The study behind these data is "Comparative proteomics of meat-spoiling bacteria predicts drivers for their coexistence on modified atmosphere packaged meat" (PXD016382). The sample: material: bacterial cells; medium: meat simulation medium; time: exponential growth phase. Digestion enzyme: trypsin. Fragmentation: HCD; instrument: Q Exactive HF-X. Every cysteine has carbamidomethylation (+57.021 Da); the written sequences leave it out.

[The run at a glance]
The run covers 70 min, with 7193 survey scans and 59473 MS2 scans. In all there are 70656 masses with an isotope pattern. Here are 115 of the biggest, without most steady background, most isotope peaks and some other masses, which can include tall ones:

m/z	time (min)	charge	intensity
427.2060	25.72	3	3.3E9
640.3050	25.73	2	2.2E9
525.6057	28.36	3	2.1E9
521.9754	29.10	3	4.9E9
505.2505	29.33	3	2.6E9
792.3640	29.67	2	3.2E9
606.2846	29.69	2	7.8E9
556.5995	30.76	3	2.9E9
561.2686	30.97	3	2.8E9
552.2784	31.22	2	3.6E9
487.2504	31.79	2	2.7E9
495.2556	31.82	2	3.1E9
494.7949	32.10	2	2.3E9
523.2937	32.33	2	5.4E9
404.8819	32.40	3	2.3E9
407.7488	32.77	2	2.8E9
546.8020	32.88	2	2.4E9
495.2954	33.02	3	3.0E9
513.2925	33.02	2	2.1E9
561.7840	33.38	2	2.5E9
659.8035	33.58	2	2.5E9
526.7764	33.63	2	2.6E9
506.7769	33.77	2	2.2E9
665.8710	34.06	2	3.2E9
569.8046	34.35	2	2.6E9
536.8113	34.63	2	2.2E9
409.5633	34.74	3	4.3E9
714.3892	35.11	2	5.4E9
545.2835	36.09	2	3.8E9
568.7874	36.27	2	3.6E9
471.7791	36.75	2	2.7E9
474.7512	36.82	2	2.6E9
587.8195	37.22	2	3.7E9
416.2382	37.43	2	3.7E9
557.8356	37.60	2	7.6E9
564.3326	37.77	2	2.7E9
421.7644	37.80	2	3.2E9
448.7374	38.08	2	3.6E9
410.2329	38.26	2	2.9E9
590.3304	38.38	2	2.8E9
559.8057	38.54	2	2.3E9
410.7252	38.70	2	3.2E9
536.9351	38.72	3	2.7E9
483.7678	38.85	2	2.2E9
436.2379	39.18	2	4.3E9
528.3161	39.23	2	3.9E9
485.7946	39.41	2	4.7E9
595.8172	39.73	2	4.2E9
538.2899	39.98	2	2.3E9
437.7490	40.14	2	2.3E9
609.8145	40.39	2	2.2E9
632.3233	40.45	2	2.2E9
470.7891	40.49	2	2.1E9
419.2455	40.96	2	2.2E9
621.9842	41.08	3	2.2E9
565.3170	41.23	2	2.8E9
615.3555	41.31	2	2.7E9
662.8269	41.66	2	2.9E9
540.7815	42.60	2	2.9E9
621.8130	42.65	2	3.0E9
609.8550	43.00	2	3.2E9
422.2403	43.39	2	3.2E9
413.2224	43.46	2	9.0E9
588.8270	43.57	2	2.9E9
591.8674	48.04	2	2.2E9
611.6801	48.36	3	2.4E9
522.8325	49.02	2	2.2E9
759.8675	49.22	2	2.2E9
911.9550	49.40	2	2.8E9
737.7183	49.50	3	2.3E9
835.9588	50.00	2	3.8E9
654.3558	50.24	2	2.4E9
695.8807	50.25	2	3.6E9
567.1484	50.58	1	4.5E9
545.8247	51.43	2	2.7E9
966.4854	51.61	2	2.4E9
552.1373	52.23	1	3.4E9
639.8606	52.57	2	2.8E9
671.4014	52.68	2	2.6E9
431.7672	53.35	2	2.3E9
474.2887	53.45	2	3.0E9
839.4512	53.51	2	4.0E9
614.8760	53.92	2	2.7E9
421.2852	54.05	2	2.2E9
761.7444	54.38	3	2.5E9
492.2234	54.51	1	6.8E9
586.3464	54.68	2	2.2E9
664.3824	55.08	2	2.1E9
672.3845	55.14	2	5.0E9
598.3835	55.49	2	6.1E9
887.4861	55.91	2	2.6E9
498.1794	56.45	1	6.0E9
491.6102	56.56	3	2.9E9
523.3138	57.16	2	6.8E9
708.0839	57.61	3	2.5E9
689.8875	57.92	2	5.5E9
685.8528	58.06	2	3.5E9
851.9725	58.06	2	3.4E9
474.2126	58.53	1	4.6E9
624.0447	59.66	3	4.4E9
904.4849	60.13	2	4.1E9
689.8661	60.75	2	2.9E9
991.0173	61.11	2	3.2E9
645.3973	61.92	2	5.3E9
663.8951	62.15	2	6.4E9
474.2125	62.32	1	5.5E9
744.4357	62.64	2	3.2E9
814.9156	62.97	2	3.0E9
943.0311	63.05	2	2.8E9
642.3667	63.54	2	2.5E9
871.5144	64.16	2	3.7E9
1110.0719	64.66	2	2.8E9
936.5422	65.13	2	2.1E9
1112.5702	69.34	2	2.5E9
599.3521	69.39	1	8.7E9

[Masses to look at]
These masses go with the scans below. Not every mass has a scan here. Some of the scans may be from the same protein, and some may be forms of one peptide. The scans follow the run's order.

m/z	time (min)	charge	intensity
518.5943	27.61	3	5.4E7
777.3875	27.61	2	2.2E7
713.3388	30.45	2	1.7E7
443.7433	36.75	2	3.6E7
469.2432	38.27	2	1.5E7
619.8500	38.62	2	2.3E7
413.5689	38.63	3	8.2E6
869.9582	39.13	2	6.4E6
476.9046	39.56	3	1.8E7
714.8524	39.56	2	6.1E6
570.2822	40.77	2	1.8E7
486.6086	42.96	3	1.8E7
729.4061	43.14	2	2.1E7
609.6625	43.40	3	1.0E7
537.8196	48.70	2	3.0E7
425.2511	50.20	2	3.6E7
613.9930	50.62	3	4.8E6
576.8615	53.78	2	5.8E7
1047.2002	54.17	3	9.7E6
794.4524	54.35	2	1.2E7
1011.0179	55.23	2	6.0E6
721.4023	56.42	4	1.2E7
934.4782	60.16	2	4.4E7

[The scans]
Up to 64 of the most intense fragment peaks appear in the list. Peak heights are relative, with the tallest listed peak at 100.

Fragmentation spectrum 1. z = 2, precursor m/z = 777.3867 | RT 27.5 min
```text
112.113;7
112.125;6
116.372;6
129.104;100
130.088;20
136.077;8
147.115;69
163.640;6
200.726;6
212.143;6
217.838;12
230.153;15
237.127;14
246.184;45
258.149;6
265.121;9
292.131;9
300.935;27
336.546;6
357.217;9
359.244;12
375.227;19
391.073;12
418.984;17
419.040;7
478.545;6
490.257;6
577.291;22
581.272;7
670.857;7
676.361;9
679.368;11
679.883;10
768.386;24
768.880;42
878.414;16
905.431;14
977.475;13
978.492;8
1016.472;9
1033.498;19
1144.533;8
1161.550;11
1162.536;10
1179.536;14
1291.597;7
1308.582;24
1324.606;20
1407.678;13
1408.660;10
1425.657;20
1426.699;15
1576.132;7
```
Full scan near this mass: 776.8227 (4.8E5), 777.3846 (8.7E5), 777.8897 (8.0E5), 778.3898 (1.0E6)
Proposed sequence: KTYQQNDVSDEVK
Confidence: 0.99
Could also be: none found
Annotation:
y1	147.115
y2	246.184
y3	375.227
y4	490.257
y5	577.291
y6	676.361
y8	905.431
y9	1033.498
y10	1161.550
y10++	581.272
y11	1324.606
y12	1425.657
b2	230.153
b7	878.414
b8	977.475
b10	1179.536
b11	1308.582
b12	1407.678
y1-H2O	129.104
y1-NH3	130.088
y3-H2O	357.217
y9-NH3	1016.472
y10-NH3	1144.533
y12-NH3	1408.660
b2-H2O	212.143
b10-NH3	1162.536
p-H2O++	768.386
p-NH3++	768.880
internal-TY-CO	237.127
internal-TY	265.121
internal-YQ	292.131
imm. Y	136.077

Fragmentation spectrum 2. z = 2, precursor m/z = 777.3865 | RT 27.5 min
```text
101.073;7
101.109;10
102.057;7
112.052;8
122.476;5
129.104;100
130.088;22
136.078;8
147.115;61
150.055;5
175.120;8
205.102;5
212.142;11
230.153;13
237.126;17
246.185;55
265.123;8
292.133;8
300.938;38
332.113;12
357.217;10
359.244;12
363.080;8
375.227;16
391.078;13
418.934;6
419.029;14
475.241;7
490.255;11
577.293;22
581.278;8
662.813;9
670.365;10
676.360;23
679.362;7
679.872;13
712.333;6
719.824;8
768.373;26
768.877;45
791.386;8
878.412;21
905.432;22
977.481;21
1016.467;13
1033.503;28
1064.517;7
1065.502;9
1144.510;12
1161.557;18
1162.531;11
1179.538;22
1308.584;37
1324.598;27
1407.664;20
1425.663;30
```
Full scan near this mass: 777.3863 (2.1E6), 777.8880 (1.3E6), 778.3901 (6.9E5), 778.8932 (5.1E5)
The same precursor as scan 1 and at about the same time. Shared peaks include scan 1's y5, y6, y8, y9, y10, y10++, y11 and y12.
Proposed sequence: KTYQQNDVSDEVK
Confidence: 0.99
Could also be: none found
Annotation:
y1	147.115
y2	246.185
y3	375.227
y4	490.255
y5	577.293
y6	676.360
y7	791.386
y8	905.432
y9	1033.503
y10	1161.557
y10++	581.278
y11	1324.598
y11++	662.813
y12	1425.663
b2	230.153
b7	878.412
b8	977.481
b9	1064.517
b10	1179.538
b11	1308.584
b12	1407.664
y1-H2O	129.104
y1-NH3	130.088
y3-H2O	357.217
y9-NH3	1016.467
y10-NH3	1144.510
b2-H2O	212.142
b10-NH3	1162.531
a1	101.109
p-H2O++	768.373
p-NH3++	768.877
internal-TY-CO	237.126
internal-TY	265.123
internal-YQ	292.133
internal-SDE	332.113
imm. Q	101.073
imm. E	102.057
imm. Y	136.078

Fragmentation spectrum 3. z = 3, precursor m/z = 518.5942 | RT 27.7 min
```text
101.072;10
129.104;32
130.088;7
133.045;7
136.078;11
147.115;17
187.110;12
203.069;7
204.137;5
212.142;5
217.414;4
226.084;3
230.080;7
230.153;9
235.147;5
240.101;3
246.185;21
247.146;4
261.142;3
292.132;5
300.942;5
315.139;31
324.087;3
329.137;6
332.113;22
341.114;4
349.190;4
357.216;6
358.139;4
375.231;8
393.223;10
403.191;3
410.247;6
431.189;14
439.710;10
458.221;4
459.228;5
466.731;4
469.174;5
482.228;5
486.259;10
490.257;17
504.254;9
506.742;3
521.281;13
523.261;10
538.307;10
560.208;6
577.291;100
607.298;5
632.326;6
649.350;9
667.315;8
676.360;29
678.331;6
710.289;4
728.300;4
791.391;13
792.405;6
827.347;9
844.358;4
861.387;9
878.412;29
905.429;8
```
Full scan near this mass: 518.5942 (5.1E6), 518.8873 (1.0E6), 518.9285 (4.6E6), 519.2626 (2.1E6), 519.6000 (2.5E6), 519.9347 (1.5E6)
The same neutral mass as scan 1, at another charge and at about the same time. The peaks in common include that scan's b7, y1, y2, y3, y4, y5, y6 and y8.
Proposed sequence: KTYQQNDVSDEVK
Confidence: 0.99
Could also be: none found
Annotation:
y1	147.115
y2	246.185
y3	375.231
y4	490.257
y5	577.291
y6	676.360
y7	791.391
y8	905.429
b2	230.153
b3	393.223
b4	521.281
b4++	261.142
b7	878.412
b7++	439.710
y1-H2O	129.104
y1-NH3	130.088
y3-H2O	357.216
b2-H2O	212.142
b4-NH3	504.254
b7-NH3	861.387
internal-VS	187.110
internal-SD	203.069
internal-ND	230.080
internal-YQ	292.132
internal-SDE	332.113
internal-QND	358.139
imm. Q	101.072
imm. Y	136.078

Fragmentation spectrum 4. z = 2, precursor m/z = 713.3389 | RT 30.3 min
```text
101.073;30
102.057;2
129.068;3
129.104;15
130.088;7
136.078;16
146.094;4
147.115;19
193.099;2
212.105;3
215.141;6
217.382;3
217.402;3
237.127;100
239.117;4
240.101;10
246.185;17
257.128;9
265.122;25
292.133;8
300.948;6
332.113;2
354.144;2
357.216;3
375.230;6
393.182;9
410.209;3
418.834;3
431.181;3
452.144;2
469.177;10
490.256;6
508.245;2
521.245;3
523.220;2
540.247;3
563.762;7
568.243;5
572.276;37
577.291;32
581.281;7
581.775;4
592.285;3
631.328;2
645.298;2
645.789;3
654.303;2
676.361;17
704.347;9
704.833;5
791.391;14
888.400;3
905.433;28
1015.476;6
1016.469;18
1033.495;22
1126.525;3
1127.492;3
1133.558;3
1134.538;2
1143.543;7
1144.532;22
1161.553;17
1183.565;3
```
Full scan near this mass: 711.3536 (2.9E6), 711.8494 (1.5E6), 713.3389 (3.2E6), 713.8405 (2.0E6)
Relative to scan 2, this peptide measures about 128.10 Da lighter. Shared peaks include that scan's y4, y5, y6, y7, y8, y9, y10 and y10++.
Proposed sequence: TYQQNDVSDEVK
Confidence: 0.99
Could also be: none found
Annotation:
y1	147.115
y2	246.185
y3	375.230
y4	490.256
y5	577.291
y6	676.361
y7	791.391
y8	905.433
y9	1033.495
y10	1161.553
y10++	581.281
b2	265.122
b3	393.182
b4	521.245
y1-H2O	129.104
y1-NH3	130.088
y3-H2O	357.216
y8-NH3	888.400
y9-H2O	1015.476
y9-NH3	1016.469
y9-H2O++	508.245
y10-H2O	1143.543
y10-NH3	1144.532
y10-H2O++	572.276
y11-NH3++	654.303
a2	237.127
internal-QQ	257.128
internal-YQ	292.133
internal-SDE	332.113
internal-VSDE	431.181
imm. Q	101.073
imm. E	102.057
imm. Y	136.078

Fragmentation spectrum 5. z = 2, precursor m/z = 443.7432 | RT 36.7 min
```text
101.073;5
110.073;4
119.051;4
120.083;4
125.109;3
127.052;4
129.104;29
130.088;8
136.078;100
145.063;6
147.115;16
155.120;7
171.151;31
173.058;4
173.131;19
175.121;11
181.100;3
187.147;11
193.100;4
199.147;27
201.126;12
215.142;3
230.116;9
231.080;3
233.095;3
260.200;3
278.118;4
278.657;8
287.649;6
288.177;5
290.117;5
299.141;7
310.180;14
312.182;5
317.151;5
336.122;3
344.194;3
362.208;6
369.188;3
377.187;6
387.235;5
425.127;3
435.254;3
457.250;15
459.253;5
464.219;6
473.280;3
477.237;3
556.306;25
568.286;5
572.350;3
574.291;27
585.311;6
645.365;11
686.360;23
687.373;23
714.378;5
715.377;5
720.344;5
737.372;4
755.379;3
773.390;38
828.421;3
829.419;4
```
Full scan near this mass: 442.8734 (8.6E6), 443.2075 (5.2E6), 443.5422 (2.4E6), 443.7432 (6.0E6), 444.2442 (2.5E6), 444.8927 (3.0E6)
Proposed sequence: LSTQFYK
Confidence: 0.99
Could also be: none found
Annotation:
y1	147.115
y2	310.180
y3	457.250
y4	585.311
y5	686.360
y6	773.390
b2	201.126
y1-H2O	129.104
y1-NH3	130.088
y4-NH3	568.286
y6-H2O	755.379
a2	173.131
internal-TQ	230.116
internal-STQ-H2O	299.141
internal-STQ	317.151
internal-TQF	377.187
internal-STQF	464.219
imm. Q	101.073
imm. F	120.083
imm. Y	136.078
Apparently also in the isolation window: DGYYNGTPFHR, charge 3, m/z 442.87; its peaks: b2 173.058, y1 175.121, y2 312.182, b3 336.122, y3 459.253, y4 556.306, y6 714.378, y7 828.421

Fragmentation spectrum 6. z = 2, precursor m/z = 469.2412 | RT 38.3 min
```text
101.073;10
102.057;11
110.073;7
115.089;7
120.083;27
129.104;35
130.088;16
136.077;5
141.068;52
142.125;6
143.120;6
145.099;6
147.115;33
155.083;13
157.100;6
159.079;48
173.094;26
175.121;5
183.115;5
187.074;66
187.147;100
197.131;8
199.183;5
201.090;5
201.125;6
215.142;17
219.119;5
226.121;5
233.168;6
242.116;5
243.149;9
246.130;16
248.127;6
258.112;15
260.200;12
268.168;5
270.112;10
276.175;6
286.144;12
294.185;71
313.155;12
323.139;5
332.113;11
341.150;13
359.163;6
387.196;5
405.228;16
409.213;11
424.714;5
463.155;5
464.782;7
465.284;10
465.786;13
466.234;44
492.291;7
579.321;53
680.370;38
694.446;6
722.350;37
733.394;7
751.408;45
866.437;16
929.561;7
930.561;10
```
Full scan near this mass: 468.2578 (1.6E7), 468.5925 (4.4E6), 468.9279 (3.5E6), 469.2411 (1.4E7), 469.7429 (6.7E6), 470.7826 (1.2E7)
Proposed sequence: ADATLGDFK
Confidence: 0.99
Could also be: none found
Annotation:
y1	147.115
y2	294.185
y3	409.213
y4	466.234
y5	579.321
y6	680.370
y7	751.408
y8	866.437
b2	187.074
b3	258.112
b4	359.163
y1-H2O	129.104
y1-NH3	130.088
y2-H2O	276.175
y7-H2O	733.394
y8-H2O++	424.714
b4-H2O	341.150
a2	159.079
internal-AT-CO	145.099
internal-AT-H2O	155.083
internal-AT	173.094
internal-TL-CO	187.147
internal-TL-H2O	197.131
internal-TL	215.142
internal-LGD	286.144
imm. F	120.083

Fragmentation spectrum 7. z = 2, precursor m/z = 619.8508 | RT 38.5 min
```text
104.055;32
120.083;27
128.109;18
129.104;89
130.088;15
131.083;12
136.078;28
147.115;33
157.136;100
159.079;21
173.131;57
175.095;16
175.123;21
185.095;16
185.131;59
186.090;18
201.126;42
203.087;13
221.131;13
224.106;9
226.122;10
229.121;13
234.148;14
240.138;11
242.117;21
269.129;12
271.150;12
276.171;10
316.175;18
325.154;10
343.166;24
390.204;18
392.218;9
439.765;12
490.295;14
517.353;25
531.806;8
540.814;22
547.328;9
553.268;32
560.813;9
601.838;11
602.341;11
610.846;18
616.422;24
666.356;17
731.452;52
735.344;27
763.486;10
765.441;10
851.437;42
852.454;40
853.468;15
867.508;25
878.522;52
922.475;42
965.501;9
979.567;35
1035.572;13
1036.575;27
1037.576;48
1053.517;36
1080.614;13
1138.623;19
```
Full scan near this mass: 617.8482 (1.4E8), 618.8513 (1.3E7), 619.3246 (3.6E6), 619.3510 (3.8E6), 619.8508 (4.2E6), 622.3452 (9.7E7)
Proposed sequence: GTTTFDVTLKR
Confidence: 0.99
Could also be: none found
Annotation:
y1	175.123
y4	517.353
y5	616.422
y6	731.452
y7	878.522
y7++	439.765
y8	979.567
y9	1080.614
y9++	540.814
b2	159.079
y9-H2O++	531.806
b3-H2O	242.117
b4-H2O	343.166
a2	131.083
p-H2O++	610.846
imm. F	120.083

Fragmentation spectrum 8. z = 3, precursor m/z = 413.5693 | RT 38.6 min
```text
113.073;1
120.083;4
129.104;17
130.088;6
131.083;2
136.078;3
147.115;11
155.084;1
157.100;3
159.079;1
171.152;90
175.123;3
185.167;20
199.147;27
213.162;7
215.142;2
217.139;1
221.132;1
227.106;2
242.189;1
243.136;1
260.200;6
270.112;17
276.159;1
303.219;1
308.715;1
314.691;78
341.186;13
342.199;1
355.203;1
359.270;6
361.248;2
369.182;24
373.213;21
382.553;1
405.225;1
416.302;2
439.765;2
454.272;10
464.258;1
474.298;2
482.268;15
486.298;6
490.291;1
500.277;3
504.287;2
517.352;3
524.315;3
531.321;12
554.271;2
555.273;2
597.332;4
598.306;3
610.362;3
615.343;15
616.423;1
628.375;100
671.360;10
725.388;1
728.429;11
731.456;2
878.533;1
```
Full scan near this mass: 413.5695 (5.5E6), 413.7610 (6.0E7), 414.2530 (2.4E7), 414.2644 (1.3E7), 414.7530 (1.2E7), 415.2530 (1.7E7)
Same neutral mass as scan 7, at another charge and at about the same time. Recurring here: that scan's b2, y1, y4, y5, y6, y7 and y7++.
Proposed sequence: GTTTFDVTLKR
Confidence: 0.90
Could also be: none found
Annotation:
y1	175.123
y2	303.219
y3	416.302
y4	517.352
y5	616.423
y5++	308.715
y6	731.456
y7	878.533
y7++	439.765
y8++	490.291
b2	159.079
a2	131.083
imm. F	120.083
Apparently also in the isolation window: VVPGDVLK, charge 2, m/z 413.76; its peaks: y1 147.115, b2 199.147, y2 260.200, y3 359.270, y4 474.298, y5 531.321, y6 628.375

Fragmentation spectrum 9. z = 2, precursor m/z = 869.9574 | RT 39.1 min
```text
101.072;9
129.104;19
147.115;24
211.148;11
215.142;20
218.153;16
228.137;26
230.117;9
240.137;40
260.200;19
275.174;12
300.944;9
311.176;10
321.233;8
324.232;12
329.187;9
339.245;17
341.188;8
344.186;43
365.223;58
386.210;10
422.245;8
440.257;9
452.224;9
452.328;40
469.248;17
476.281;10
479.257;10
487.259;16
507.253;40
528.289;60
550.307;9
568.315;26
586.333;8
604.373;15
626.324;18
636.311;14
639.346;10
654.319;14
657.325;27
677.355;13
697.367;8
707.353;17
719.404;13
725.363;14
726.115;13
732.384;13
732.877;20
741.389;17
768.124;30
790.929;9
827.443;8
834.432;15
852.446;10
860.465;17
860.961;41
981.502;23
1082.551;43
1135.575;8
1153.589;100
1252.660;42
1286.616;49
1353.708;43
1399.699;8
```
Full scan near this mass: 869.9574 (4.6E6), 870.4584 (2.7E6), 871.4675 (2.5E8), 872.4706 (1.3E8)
Proposed sequence: GTVQTVATFDDKSELK
Confidence: 0.99
Could also be: none found
Annotation:
y1	147.115
y2	260.200
y4	476.281
y5	604.373
y6	719.404
y7	834.432
y8	981.502
y9	1082.551
y10	1153.589
y11	1252.660
y12	1353.708
y12++	677.355
y13++	741.389
y14++	790.929
b4	386.210
b5	487.259
b6	586.333
y1-H2O	129.104
y10-H2O	1135.575
y13-H2O++	732.384
y13-NH3++	732.877
b3-H2O	240.137
b5-H2O	469.248
b6-H2O	568.315
p-H2O++	860.961
internal-TVQ-H2O	311.176
internal-TVQ	329.187
imm. Q	101.072
Apparently also in the isolation window: KPILPSEAELEQNNR, charge 2, m/z 869.47; its peaks: b3 339.245, b4 452.328, y11 1286.616, y12 1399.699

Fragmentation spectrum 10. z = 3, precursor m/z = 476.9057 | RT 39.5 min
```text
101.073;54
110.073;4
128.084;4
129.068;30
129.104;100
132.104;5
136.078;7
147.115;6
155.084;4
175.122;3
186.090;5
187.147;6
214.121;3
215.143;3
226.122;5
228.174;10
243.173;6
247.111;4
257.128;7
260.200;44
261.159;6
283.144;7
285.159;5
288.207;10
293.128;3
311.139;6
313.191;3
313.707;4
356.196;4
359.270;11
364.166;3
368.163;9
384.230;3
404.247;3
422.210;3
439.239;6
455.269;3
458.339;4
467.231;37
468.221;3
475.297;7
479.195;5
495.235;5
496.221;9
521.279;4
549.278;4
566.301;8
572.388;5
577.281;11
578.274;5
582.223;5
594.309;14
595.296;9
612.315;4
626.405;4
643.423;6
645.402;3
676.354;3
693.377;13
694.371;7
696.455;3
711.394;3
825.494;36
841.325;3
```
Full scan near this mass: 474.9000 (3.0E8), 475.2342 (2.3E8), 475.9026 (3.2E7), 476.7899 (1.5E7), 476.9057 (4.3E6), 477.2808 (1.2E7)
Proposed sequence: VDDHDMAGLTLNK
Confidence: 0.90
Could also be: none found
Annotation:
y1	147.115
y2	261.159
y4	475.297
y6	645.402
b5	582.223
b8	841.325
y1-H2O	129.104
imm. H	110.073

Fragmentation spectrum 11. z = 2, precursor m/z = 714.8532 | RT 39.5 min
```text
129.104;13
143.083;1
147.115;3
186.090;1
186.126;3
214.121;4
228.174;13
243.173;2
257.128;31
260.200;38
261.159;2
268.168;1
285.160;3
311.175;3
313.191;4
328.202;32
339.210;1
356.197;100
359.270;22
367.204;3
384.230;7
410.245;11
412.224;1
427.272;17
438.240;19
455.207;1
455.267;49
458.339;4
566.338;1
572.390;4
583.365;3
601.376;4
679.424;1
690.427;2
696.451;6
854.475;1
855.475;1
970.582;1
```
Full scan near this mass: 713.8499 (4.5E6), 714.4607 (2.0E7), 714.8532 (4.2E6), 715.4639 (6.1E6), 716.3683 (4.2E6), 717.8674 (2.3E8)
Proposed sequence: VDDHDMAGLTLNK
Confidence: 0.60
Could also be: none found
Annotation:
y1	147.115
y2	261.159

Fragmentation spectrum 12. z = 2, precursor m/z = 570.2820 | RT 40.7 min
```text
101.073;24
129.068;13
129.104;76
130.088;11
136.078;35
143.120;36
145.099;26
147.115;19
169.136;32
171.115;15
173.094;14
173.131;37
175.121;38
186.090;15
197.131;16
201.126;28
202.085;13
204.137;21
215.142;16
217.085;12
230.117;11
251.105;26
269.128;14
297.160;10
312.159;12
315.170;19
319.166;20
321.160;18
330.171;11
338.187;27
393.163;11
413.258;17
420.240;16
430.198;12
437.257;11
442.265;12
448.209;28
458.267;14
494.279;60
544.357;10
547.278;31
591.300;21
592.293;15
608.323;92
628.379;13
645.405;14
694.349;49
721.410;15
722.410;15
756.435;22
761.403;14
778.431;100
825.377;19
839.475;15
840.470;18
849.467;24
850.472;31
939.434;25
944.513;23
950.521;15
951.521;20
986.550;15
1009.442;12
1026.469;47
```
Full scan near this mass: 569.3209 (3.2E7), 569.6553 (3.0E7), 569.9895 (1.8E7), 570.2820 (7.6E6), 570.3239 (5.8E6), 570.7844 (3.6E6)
Proposed sequence: ISNMFVEDGK
Confidence: 0.99
Could also be: none found
Annotation:
y1	147.115
y2	204.137
y3	319.166
y4	448.209
y5	547.278
y6	694.349
y8	939.434
y9	1026.469
b2	201.126
b3	315.170
y1-H2O	129.104
y1-NH3	130.088
y4-H2O	430.198
y9-NH3	1009.442
b3-H2O	297.160
a2	173.131
internal-NMF	393.163
Apparently also in the isolation window: KLSEIGQTAGLNGVYR, charge 3, m/z 569.32; its peaks: y1 175.121, y2 338.187, y3 437.257, b4 458.267, y4 494.279, y5 608.323, y6 721.410, b7 756.435, y7 778.431, y8 849.467, y9 950.521

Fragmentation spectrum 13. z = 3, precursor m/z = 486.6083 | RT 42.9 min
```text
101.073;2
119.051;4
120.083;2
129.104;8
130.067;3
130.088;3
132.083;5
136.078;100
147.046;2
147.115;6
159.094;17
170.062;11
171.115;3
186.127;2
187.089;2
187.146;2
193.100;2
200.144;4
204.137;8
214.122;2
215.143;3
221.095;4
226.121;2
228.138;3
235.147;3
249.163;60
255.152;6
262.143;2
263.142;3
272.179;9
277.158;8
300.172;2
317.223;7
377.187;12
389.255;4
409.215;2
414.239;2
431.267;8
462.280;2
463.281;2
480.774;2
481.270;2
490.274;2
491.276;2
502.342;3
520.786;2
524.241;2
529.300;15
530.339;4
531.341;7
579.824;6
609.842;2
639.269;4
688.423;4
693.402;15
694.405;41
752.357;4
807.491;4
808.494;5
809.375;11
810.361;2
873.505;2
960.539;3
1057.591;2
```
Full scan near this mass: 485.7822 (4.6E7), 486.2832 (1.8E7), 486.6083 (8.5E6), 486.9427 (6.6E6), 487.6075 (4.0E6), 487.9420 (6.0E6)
Proposed sequence: WLTPSGQWINKK
Confidence: 0.99
Could also be: none found
Annotation:
y1	147.115
y3	389.255
y4	502.342
y5	688.423
y7	873.505
y8	960.539
y8++	480.774
y9	1057.591
y9++	529.300
y10++	579.824
b2	300.172
y1-H2O	129.104
y1-NH3	130.088
y9-NH3++	520.786
a2	272.179
imm. Q	101.073
imm. W	159.094
Apparently also in the isolation window: YGLDDFDK, charge 2, m/z 486.73; its peaks: b2 221.095, y2 262.143, y3 409.215, y4 524.241, y5 639.269, y6 752.357, y7 809.375

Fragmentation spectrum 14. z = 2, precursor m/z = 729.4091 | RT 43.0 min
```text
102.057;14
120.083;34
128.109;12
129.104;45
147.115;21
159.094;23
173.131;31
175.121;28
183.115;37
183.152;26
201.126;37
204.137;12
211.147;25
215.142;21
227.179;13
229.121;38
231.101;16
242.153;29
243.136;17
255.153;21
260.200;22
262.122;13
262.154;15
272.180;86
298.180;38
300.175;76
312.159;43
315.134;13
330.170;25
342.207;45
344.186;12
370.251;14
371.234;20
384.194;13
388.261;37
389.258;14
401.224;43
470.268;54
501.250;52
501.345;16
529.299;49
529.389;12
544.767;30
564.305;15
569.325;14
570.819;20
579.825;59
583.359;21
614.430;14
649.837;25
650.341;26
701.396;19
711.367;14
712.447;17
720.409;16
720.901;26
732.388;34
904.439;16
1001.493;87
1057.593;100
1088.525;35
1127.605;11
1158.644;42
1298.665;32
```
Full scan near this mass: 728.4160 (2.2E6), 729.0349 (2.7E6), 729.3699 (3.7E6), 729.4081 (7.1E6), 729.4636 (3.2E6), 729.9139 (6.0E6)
The same neutral mass as scan 13, in a different charge state and at about the same time. Shared peaks include that scan's b2, y1, y3, y9, y9++ and y10++.
Proposed sequence: WLTPSGQWINKK
Confidence: 0.90
Could also be: none found
Annotation:
y1	147.115
y3	389.258
y9	1057.593
y9++	529.299
y10	1158.644
y10++	579.825
b2	300.175
b3	401.224
y1-H2O	129.104
y10-H2O++	570.819
a2	272.180
p-H2O++	720.409
p-NH3++	720.901
imm. W	159.094

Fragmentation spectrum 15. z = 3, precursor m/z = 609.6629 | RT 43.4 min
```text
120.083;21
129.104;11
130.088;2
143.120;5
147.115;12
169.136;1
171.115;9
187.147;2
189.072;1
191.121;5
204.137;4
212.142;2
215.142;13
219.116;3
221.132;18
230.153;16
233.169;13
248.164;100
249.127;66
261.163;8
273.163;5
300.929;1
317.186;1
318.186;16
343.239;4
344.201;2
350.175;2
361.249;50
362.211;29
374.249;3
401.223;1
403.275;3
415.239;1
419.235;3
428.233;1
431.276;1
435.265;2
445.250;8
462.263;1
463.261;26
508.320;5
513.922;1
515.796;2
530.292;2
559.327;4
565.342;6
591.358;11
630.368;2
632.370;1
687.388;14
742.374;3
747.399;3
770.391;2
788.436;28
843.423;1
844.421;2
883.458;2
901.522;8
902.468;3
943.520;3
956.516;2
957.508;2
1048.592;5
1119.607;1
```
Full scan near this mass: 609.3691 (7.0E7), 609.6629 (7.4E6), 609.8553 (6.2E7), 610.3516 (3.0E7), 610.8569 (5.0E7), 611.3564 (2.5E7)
Proposed sequence: AFQTAHNLPVDGIVTDK via the M+1 peak
Confidence: 0.80
Could also be: none found
Annotation:
y1	147.115
y4	462.263
y6	632.370
y7	747.399
y9	943.520
b2	219.116
b8	883.458
y1-H2O	129.104
y1-NH3	130.088
y9-H2O++	463.261
a2	191.121
imm. F	120.083

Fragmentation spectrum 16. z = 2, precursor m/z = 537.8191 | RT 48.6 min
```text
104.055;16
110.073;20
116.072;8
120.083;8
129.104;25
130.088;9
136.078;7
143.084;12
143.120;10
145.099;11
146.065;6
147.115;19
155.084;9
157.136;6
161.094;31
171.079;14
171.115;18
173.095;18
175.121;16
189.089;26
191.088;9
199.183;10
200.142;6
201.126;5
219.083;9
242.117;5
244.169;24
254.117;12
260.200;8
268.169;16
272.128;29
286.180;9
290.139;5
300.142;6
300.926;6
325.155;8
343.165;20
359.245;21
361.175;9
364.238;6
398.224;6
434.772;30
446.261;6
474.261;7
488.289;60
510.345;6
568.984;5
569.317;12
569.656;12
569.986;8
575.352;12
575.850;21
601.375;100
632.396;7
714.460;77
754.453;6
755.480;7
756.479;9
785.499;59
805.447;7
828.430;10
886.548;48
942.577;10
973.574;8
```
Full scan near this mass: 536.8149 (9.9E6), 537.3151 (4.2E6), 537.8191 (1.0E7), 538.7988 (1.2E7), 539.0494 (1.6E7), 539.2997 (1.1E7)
Proposed sequence: TSTALIEALR
Confidence: 0.99
Could also be: none found
Annotation:
y1	175.121
y3	359.245
y4	488.289
y5	601.375
y6	714.460
y7	785.499
y8	886.548
y9	973.574
b2	189.089
b3	290.139
b4	361.175
b5	474.261
y8-H2O++	434.772
b2-H2O	171.079
b3-H2O	272.128
b4-H2O	343.165
a2	161.094
internal-TA-CO	145.099
internal-TA-H2O	155.084
internal-TA	173.095
internal-TAL-H2O	268.169
internal-TAL	286.180

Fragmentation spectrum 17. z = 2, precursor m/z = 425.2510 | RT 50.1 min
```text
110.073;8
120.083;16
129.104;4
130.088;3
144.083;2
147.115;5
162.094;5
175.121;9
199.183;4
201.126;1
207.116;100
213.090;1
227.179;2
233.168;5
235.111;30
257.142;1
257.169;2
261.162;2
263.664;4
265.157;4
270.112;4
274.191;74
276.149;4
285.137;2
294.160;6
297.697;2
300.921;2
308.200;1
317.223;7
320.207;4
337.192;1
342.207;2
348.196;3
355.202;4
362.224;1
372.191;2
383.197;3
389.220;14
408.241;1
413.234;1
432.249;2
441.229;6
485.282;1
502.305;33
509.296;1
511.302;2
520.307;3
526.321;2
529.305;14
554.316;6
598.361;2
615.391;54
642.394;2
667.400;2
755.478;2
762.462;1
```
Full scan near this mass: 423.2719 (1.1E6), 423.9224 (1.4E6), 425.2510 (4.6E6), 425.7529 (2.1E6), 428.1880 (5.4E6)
Proposed sequence: SFILDVR
Confidence: 0.99
Could also be: none found
Annotation:
y1	175.121
y2	274.191
y3	389.220
y4	502.305
y5	615.391
y5++	308.200
y6	762.462
b2	235.111
b3	348.196
y3-NH3	372.191
y4-NH3	485.282
y5-NH3	598.361
a2	207.116
internal-IL-CO	199.183
internal-IL	227.179
internal-FI-CO	233.168
internal-FI	261.162
internal-ILD	342.207
imm. F	120.083

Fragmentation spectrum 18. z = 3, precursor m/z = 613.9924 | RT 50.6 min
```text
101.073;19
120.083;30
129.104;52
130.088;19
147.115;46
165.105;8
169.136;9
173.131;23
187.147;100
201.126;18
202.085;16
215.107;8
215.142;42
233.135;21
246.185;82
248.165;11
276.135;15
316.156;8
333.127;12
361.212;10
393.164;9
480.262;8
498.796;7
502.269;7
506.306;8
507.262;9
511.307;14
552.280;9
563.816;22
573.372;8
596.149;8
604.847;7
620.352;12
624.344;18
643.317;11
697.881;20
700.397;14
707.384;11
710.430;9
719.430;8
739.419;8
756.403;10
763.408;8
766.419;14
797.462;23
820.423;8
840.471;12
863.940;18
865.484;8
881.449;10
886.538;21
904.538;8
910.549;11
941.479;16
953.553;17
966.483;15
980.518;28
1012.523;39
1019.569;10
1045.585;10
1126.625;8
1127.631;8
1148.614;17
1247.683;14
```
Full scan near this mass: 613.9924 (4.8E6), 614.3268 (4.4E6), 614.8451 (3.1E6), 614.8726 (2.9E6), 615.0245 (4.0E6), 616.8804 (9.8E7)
Compared with scan 12, the neutral mass is about 700.41 Da heavier. The peaks in common include that scan's b2 and y1. Moved by the same mass: scan 12's y2 to 904.538 (y8 here), y3 to 1019.569 (y9 here), y4 to 1148.614 (y10 here), y5 to 1247.683 (y11 here).
Proposed sequence: ISNMFVEDGKVLMQTK
Confidence: 0.99
Could also be: none found
Annotation:
y1	147.115
y2	248.165
y4	507.262
y5	620.352
y8	904.538
y9	1019.569
y10	1148.614
y11	1247.683
y11++	624.344
y12++	697.881
y13++	763.408
y14++	820.423
y15++	863.940
b2	201.126
y1-H2O	129.104
y1-NH3	130.088
y8-H2O	886.538
a2	173.131
internal-SNM	333.127
internal-NMF	393.164
imm. Q	101.073
imm. F	120.083
Apparently also in the isolation window: FQLTDIPAAPR, charge 2, m/z 614.85; its peaks: y5 511.307, y7 739.419, y8 840.471, y9 953.553

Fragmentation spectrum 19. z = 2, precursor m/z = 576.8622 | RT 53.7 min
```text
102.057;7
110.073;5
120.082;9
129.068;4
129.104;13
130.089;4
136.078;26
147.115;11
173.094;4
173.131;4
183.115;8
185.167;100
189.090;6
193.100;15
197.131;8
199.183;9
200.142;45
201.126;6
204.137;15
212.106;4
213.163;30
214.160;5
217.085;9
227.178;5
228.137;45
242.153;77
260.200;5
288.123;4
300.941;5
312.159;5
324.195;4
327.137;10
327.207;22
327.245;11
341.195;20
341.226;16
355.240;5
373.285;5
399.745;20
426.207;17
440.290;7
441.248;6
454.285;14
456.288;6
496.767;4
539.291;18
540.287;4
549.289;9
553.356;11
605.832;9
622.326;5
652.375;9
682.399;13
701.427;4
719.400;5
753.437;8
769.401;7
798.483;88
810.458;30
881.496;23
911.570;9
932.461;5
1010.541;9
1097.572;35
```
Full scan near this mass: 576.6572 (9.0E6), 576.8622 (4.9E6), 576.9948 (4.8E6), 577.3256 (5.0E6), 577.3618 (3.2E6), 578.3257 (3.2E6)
Proposed sequence: AGLLPNDVILK
Confidence: 0.99
Could also be: none found
Annotation:
y1	147.115
y2	260.200
y3	373.285
y6	701.427
y7	798.483
y7++	399.745
y8	911.570
y8++	456.288
b2	129.068
b3	242.153
b4	355.240
y1-H2O	129.104
y1-NH3	130.089
a3	214.160
a4	327.245
internal-PND	327.137
internal-PNDV	426.207
internal-PNDVI	539.291
internal-PNDVIL	652.375

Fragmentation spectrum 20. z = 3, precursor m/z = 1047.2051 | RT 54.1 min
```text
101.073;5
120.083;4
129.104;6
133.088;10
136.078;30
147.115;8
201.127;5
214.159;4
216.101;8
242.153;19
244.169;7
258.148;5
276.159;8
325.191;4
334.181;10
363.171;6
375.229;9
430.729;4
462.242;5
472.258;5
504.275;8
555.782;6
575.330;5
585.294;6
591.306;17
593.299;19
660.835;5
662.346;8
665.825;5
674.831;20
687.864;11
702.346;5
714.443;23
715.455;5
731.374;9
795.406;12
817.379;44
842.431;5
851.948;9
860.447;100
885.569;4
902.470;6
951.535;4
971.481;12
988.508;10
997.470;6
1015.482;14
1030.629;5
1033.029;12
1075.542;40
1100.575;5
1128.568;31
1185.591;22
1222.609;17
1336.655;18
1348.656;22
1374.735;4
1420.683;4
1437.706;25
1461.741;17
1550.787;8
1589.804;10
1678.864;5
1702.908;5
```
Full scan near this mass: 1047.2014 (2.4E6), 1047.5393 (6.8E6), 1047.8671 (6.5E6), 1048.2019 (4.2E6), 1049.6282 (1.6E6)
Proposed sequence: SRLDETDPTIGYIQITNFSQPTASEVEK
Confidence: 0.99
Could also be: none found
Annotation:
y1	147.115
y2	276.159
y3	375.229
y4	504.275
y5	591.306
y6	662.346
y8	860.447
y8++	430.729
y9	988.508
y10	1075.542
y11	1222.609
y12	1336.655
y13	1437.706
y14	1550.787
y15	1678.864
b4	472.258
b6	702.346
b7	817.379
b9	1015.482
b10	1128.568
b11	1185.591
b11++	593.299
b12	1348.656
b12++	674.831
b13	1461.741
b13++	731.374
b14	1589.804
b14++	795.406
b15++	851.948
b16++	902.470
b18++	1033.029
y1-H2O	129.104
y2-H2O	258.148
y8-H2O	842.431
y9-NH3	971.481
y13-NH3	1420.683
b9-H2O	997.470
b10-H2O++	555.782
b12-H2O++	665.825
a10	1100.575
internal-IQ-CO	214.159
internal-TN	216.101
internal-IQ	242.153
internal-IGY	334.181
internal-TNF	363.171
internal-GYIQ	462.242
internal-PTASEV	585.294
imm. Q	101.073
imm. F	120.083
imm. Y	136.078

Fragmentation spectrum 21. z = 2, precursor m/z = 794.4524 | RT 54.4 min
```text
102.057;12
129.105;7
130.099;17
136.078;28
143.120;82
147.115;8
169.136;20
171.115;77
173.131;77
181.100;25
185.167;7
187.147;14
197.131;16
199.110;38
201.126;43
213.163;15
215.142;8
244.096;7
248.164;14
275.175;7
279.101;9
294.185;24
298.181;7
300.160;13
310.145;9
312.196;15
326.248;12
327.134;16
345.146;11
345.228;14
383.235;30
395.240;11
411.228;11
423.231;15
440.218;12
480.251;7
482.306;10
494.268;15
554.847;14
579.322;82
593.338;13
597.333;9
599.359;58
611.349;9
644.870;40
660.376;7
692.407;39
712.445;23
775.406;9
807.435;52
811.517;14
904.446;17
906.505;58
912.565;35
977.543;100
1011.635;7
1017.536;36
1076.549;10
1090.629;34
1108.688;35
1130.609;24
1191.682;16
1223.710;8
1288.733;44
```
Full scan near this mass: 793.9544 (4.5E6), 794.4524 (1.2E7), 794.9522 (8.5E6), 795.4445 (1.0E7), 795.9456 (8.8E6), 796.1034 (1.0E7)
Proposed sequence: GIEPTIAVDLPAYTK
Confidence: 0.90
Could also be: none found
Annotation:
y1	147.115
y2	248.164
y3	411.228
y5	579.322
y6	692.407
y7	807.435
y8	906.505
y9	977.543
y10	1090.629
y11	1191.682
y12	1288.733
y12++	644.870
b2	171.115
b3	300.160
b6	611.349
y1-H2O	129.105
b5-H2O	480.251
b6-H2O	593.338
a2	143.120
internal-PT-H2O	181.100
internal-TI-CO	187.147
internal-TI-H2O	197.131
internal-PT	199.110
internal-TI	215.142
internal-PTI-H2O	294.185
internal-PTI	312.196
internal-PTIA	383.235
internal-PTIAV	482.306
internal-PTIAVD	597.333
imm. E	102.057
imm. Y	136.078
Apparently also in the isolation window: SIYDPVTVLPQVGAK, charge 2, m/z 793.95; its peaks: b2 201.126, y3 275.175, y6 599.359, y7 712.445, y8 811.517, y9 912.565, y10 1011.635, y11 1108.688, y12 1223.710

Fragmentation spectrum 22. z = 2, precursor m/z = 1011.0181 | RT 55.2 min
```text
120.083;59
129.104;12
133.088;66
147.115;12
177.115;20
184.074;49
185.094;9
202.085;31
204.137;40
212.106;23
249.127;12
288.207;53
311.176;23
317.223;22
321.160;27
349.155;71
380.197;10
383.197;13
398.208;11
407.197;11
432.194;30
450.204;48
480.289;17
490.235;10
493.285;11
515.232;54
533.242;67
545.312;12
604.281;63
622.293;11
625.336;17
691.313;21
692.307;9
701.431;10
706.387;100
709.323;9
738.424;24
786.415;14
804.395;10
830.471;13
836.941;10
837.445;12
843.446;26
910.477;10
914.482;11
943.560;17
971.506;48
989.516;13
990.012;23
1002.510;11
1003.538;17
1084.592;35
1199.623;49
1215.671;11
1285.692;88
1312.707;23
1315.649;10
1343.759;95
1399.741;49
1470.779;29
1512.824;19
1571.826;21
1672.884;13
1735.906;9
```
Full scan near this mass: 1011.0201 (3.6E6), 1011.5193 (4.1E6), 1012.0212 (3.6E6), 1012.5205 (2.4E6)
Proposed sequence: unassigned

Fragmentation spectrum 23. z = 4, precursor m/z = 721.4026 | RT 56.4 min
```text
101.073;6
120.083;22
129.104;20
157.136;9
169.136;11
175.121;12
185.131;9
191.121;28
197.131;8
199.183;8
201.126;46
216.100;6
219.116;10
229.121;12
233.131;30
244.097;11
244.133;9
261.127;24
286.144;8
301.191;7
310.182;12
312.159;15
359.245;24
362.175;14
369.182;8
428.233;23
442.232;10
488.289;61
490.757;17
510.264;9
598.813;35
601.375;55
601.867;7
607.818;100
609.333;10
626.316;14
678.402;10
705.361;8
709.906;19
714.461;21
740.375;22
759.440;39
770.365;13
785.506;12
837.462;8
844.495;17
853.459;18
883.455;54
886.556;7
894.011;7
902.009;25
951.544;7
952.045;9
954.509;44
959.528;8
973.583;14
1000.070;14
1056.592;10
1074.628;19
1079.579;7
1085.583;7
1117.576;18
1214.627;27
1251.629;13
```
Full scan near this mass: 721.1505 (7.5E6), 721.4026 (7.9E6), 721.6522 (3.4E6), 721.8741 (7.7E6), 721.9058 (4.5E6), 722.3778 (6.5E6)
Proposed sequence: AFQTAHNLPVDGIVTDKTSTALIEALR via the M+1 peak
Confidence: 0.99
Could also be: none found
Annotation:
y1	175.121
y3	359.245
y4	488.289
y5	601.375
y5++	301.191
y6	714.461
y7	785.506
y8	886.556
y9	973.583
y10	1074.628
y11++	601.867
y13++	709.906
y14++	759.440
y16++	844.495
y17++	902.009
y18++	951.544
y19++	1000.070
b2	219.116
b7	770.365
b8	883.455
b8++	442.232
b9++	490.757
b10	1079.579
b12	1251.629
b12++	626.316
a2	191.121
internal-AL-CO	157.136
internal-PV-CO	169.136
internal-AL	185.131
internal-PV	197.131
internal-VT	201.126
internal-DK	244.133
internal-DGI	286.144
internal-PVD	312.159
internal-PVDG	369.182
imm. Q	101.073
imm. F	120.083
y18++ 13C	952.045

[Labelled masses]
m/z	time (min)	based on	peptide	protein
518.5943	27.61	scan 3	KTYQQNDVSDEVK	Peptidase S41 (A0A7Z8CY17)
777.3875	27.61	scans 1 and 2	KTYQQNDVSDEVK	Peptidase S41 (A0A7Z8CY17)
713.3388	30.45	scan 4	TYQQNDVSDEVK	Peptidase S41 (A0A7Z8CY17)
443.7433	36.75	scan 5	LSTQFYK	Peptidase S41 (A0A7Z8CY17)
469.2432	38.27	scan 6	ADATLGDFK	Peptidase S41 (A0A7Z8CY17)
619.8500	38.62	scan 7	GTTTFDVTLKR	Peptidase S41 (A0A7Z8CY17)
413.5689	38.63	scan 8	GTTTFDVTLKR	Peptidase S41 (A0A7Z8CY17)
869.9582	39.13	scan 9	GTVQTVATFDDKSELK	Peptidase S41 (A0A7Z8CY17)
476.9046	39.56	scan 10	VDDHDMAGLTLNK	Peptidase S41 (A0A7Z8CY17)
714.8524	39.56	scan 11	VDDHDMAGLTLNK (uncertain)	Peptidase S41 (A0A7Z8CY17), if the peptide is right
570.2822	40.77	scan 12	ISNMFVEDGK	Peptidase S41 (A0A7Z8CY17)
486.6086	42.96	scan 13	WLTPSGQWINKK	Peptidase S41 (A0A7Z8CY17)
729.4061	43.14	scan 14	WLTPSGQWINKK	Peptidase S41 (A0A7Z8CY17)
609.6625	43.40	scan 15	AFQTAHNLPVDGIVTDK via the M+1 peak (uncertain)	Peptidase S41 (A0A7Z8CY17), if the peptide is right
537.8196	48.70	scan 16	TSTALIEALR	Peptidase S41 (A0A7Z8CY17)
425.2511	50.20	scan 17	SFILDVR	Peptidase S41 (A0A7Z8CY17)
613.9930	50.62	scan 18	ISNMFVEDGKVLMQTK	Peptidase S41 (A0A7Z8CY17)
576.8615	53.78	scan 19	AGLLPNDVILK	Peptidase S41 (A0A7Z8CY17)
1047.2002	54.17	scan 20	SRLDETDPTIGYIQITNFSQPTASEVEK	Peptidase S41 (A0A7Z8CY17)
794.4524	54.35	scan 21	GIEPTIAVDLPAYTK	Peptidase S41 (A0A7Z8CY17)
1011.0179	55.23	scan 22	no label	-
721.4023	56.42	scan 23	AFQTAHNLPVDGIVTDKTSTALIEALR via the M+1 peak	Peptidase S41 (A0A7Z8CY17)
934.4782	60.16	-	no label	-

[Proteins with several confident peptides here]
- Scans 1, 2, 3, 4, 5, 6, 7, 8, 9, 10, 12, 13, 14, 16, 17, 18, 19, 20, 21 and 23: 16 peptides of Peptidase S41 (CKN69_10255, A0A7Z8CY17). These scans cover residues 72-78, 149-172, 192-202, 212-239, 251-257, 270-285, 296-304, 345-360, 366-392, 400-412 and 442-468 of its 488 residues. Scans 11 and 15 may belong here too.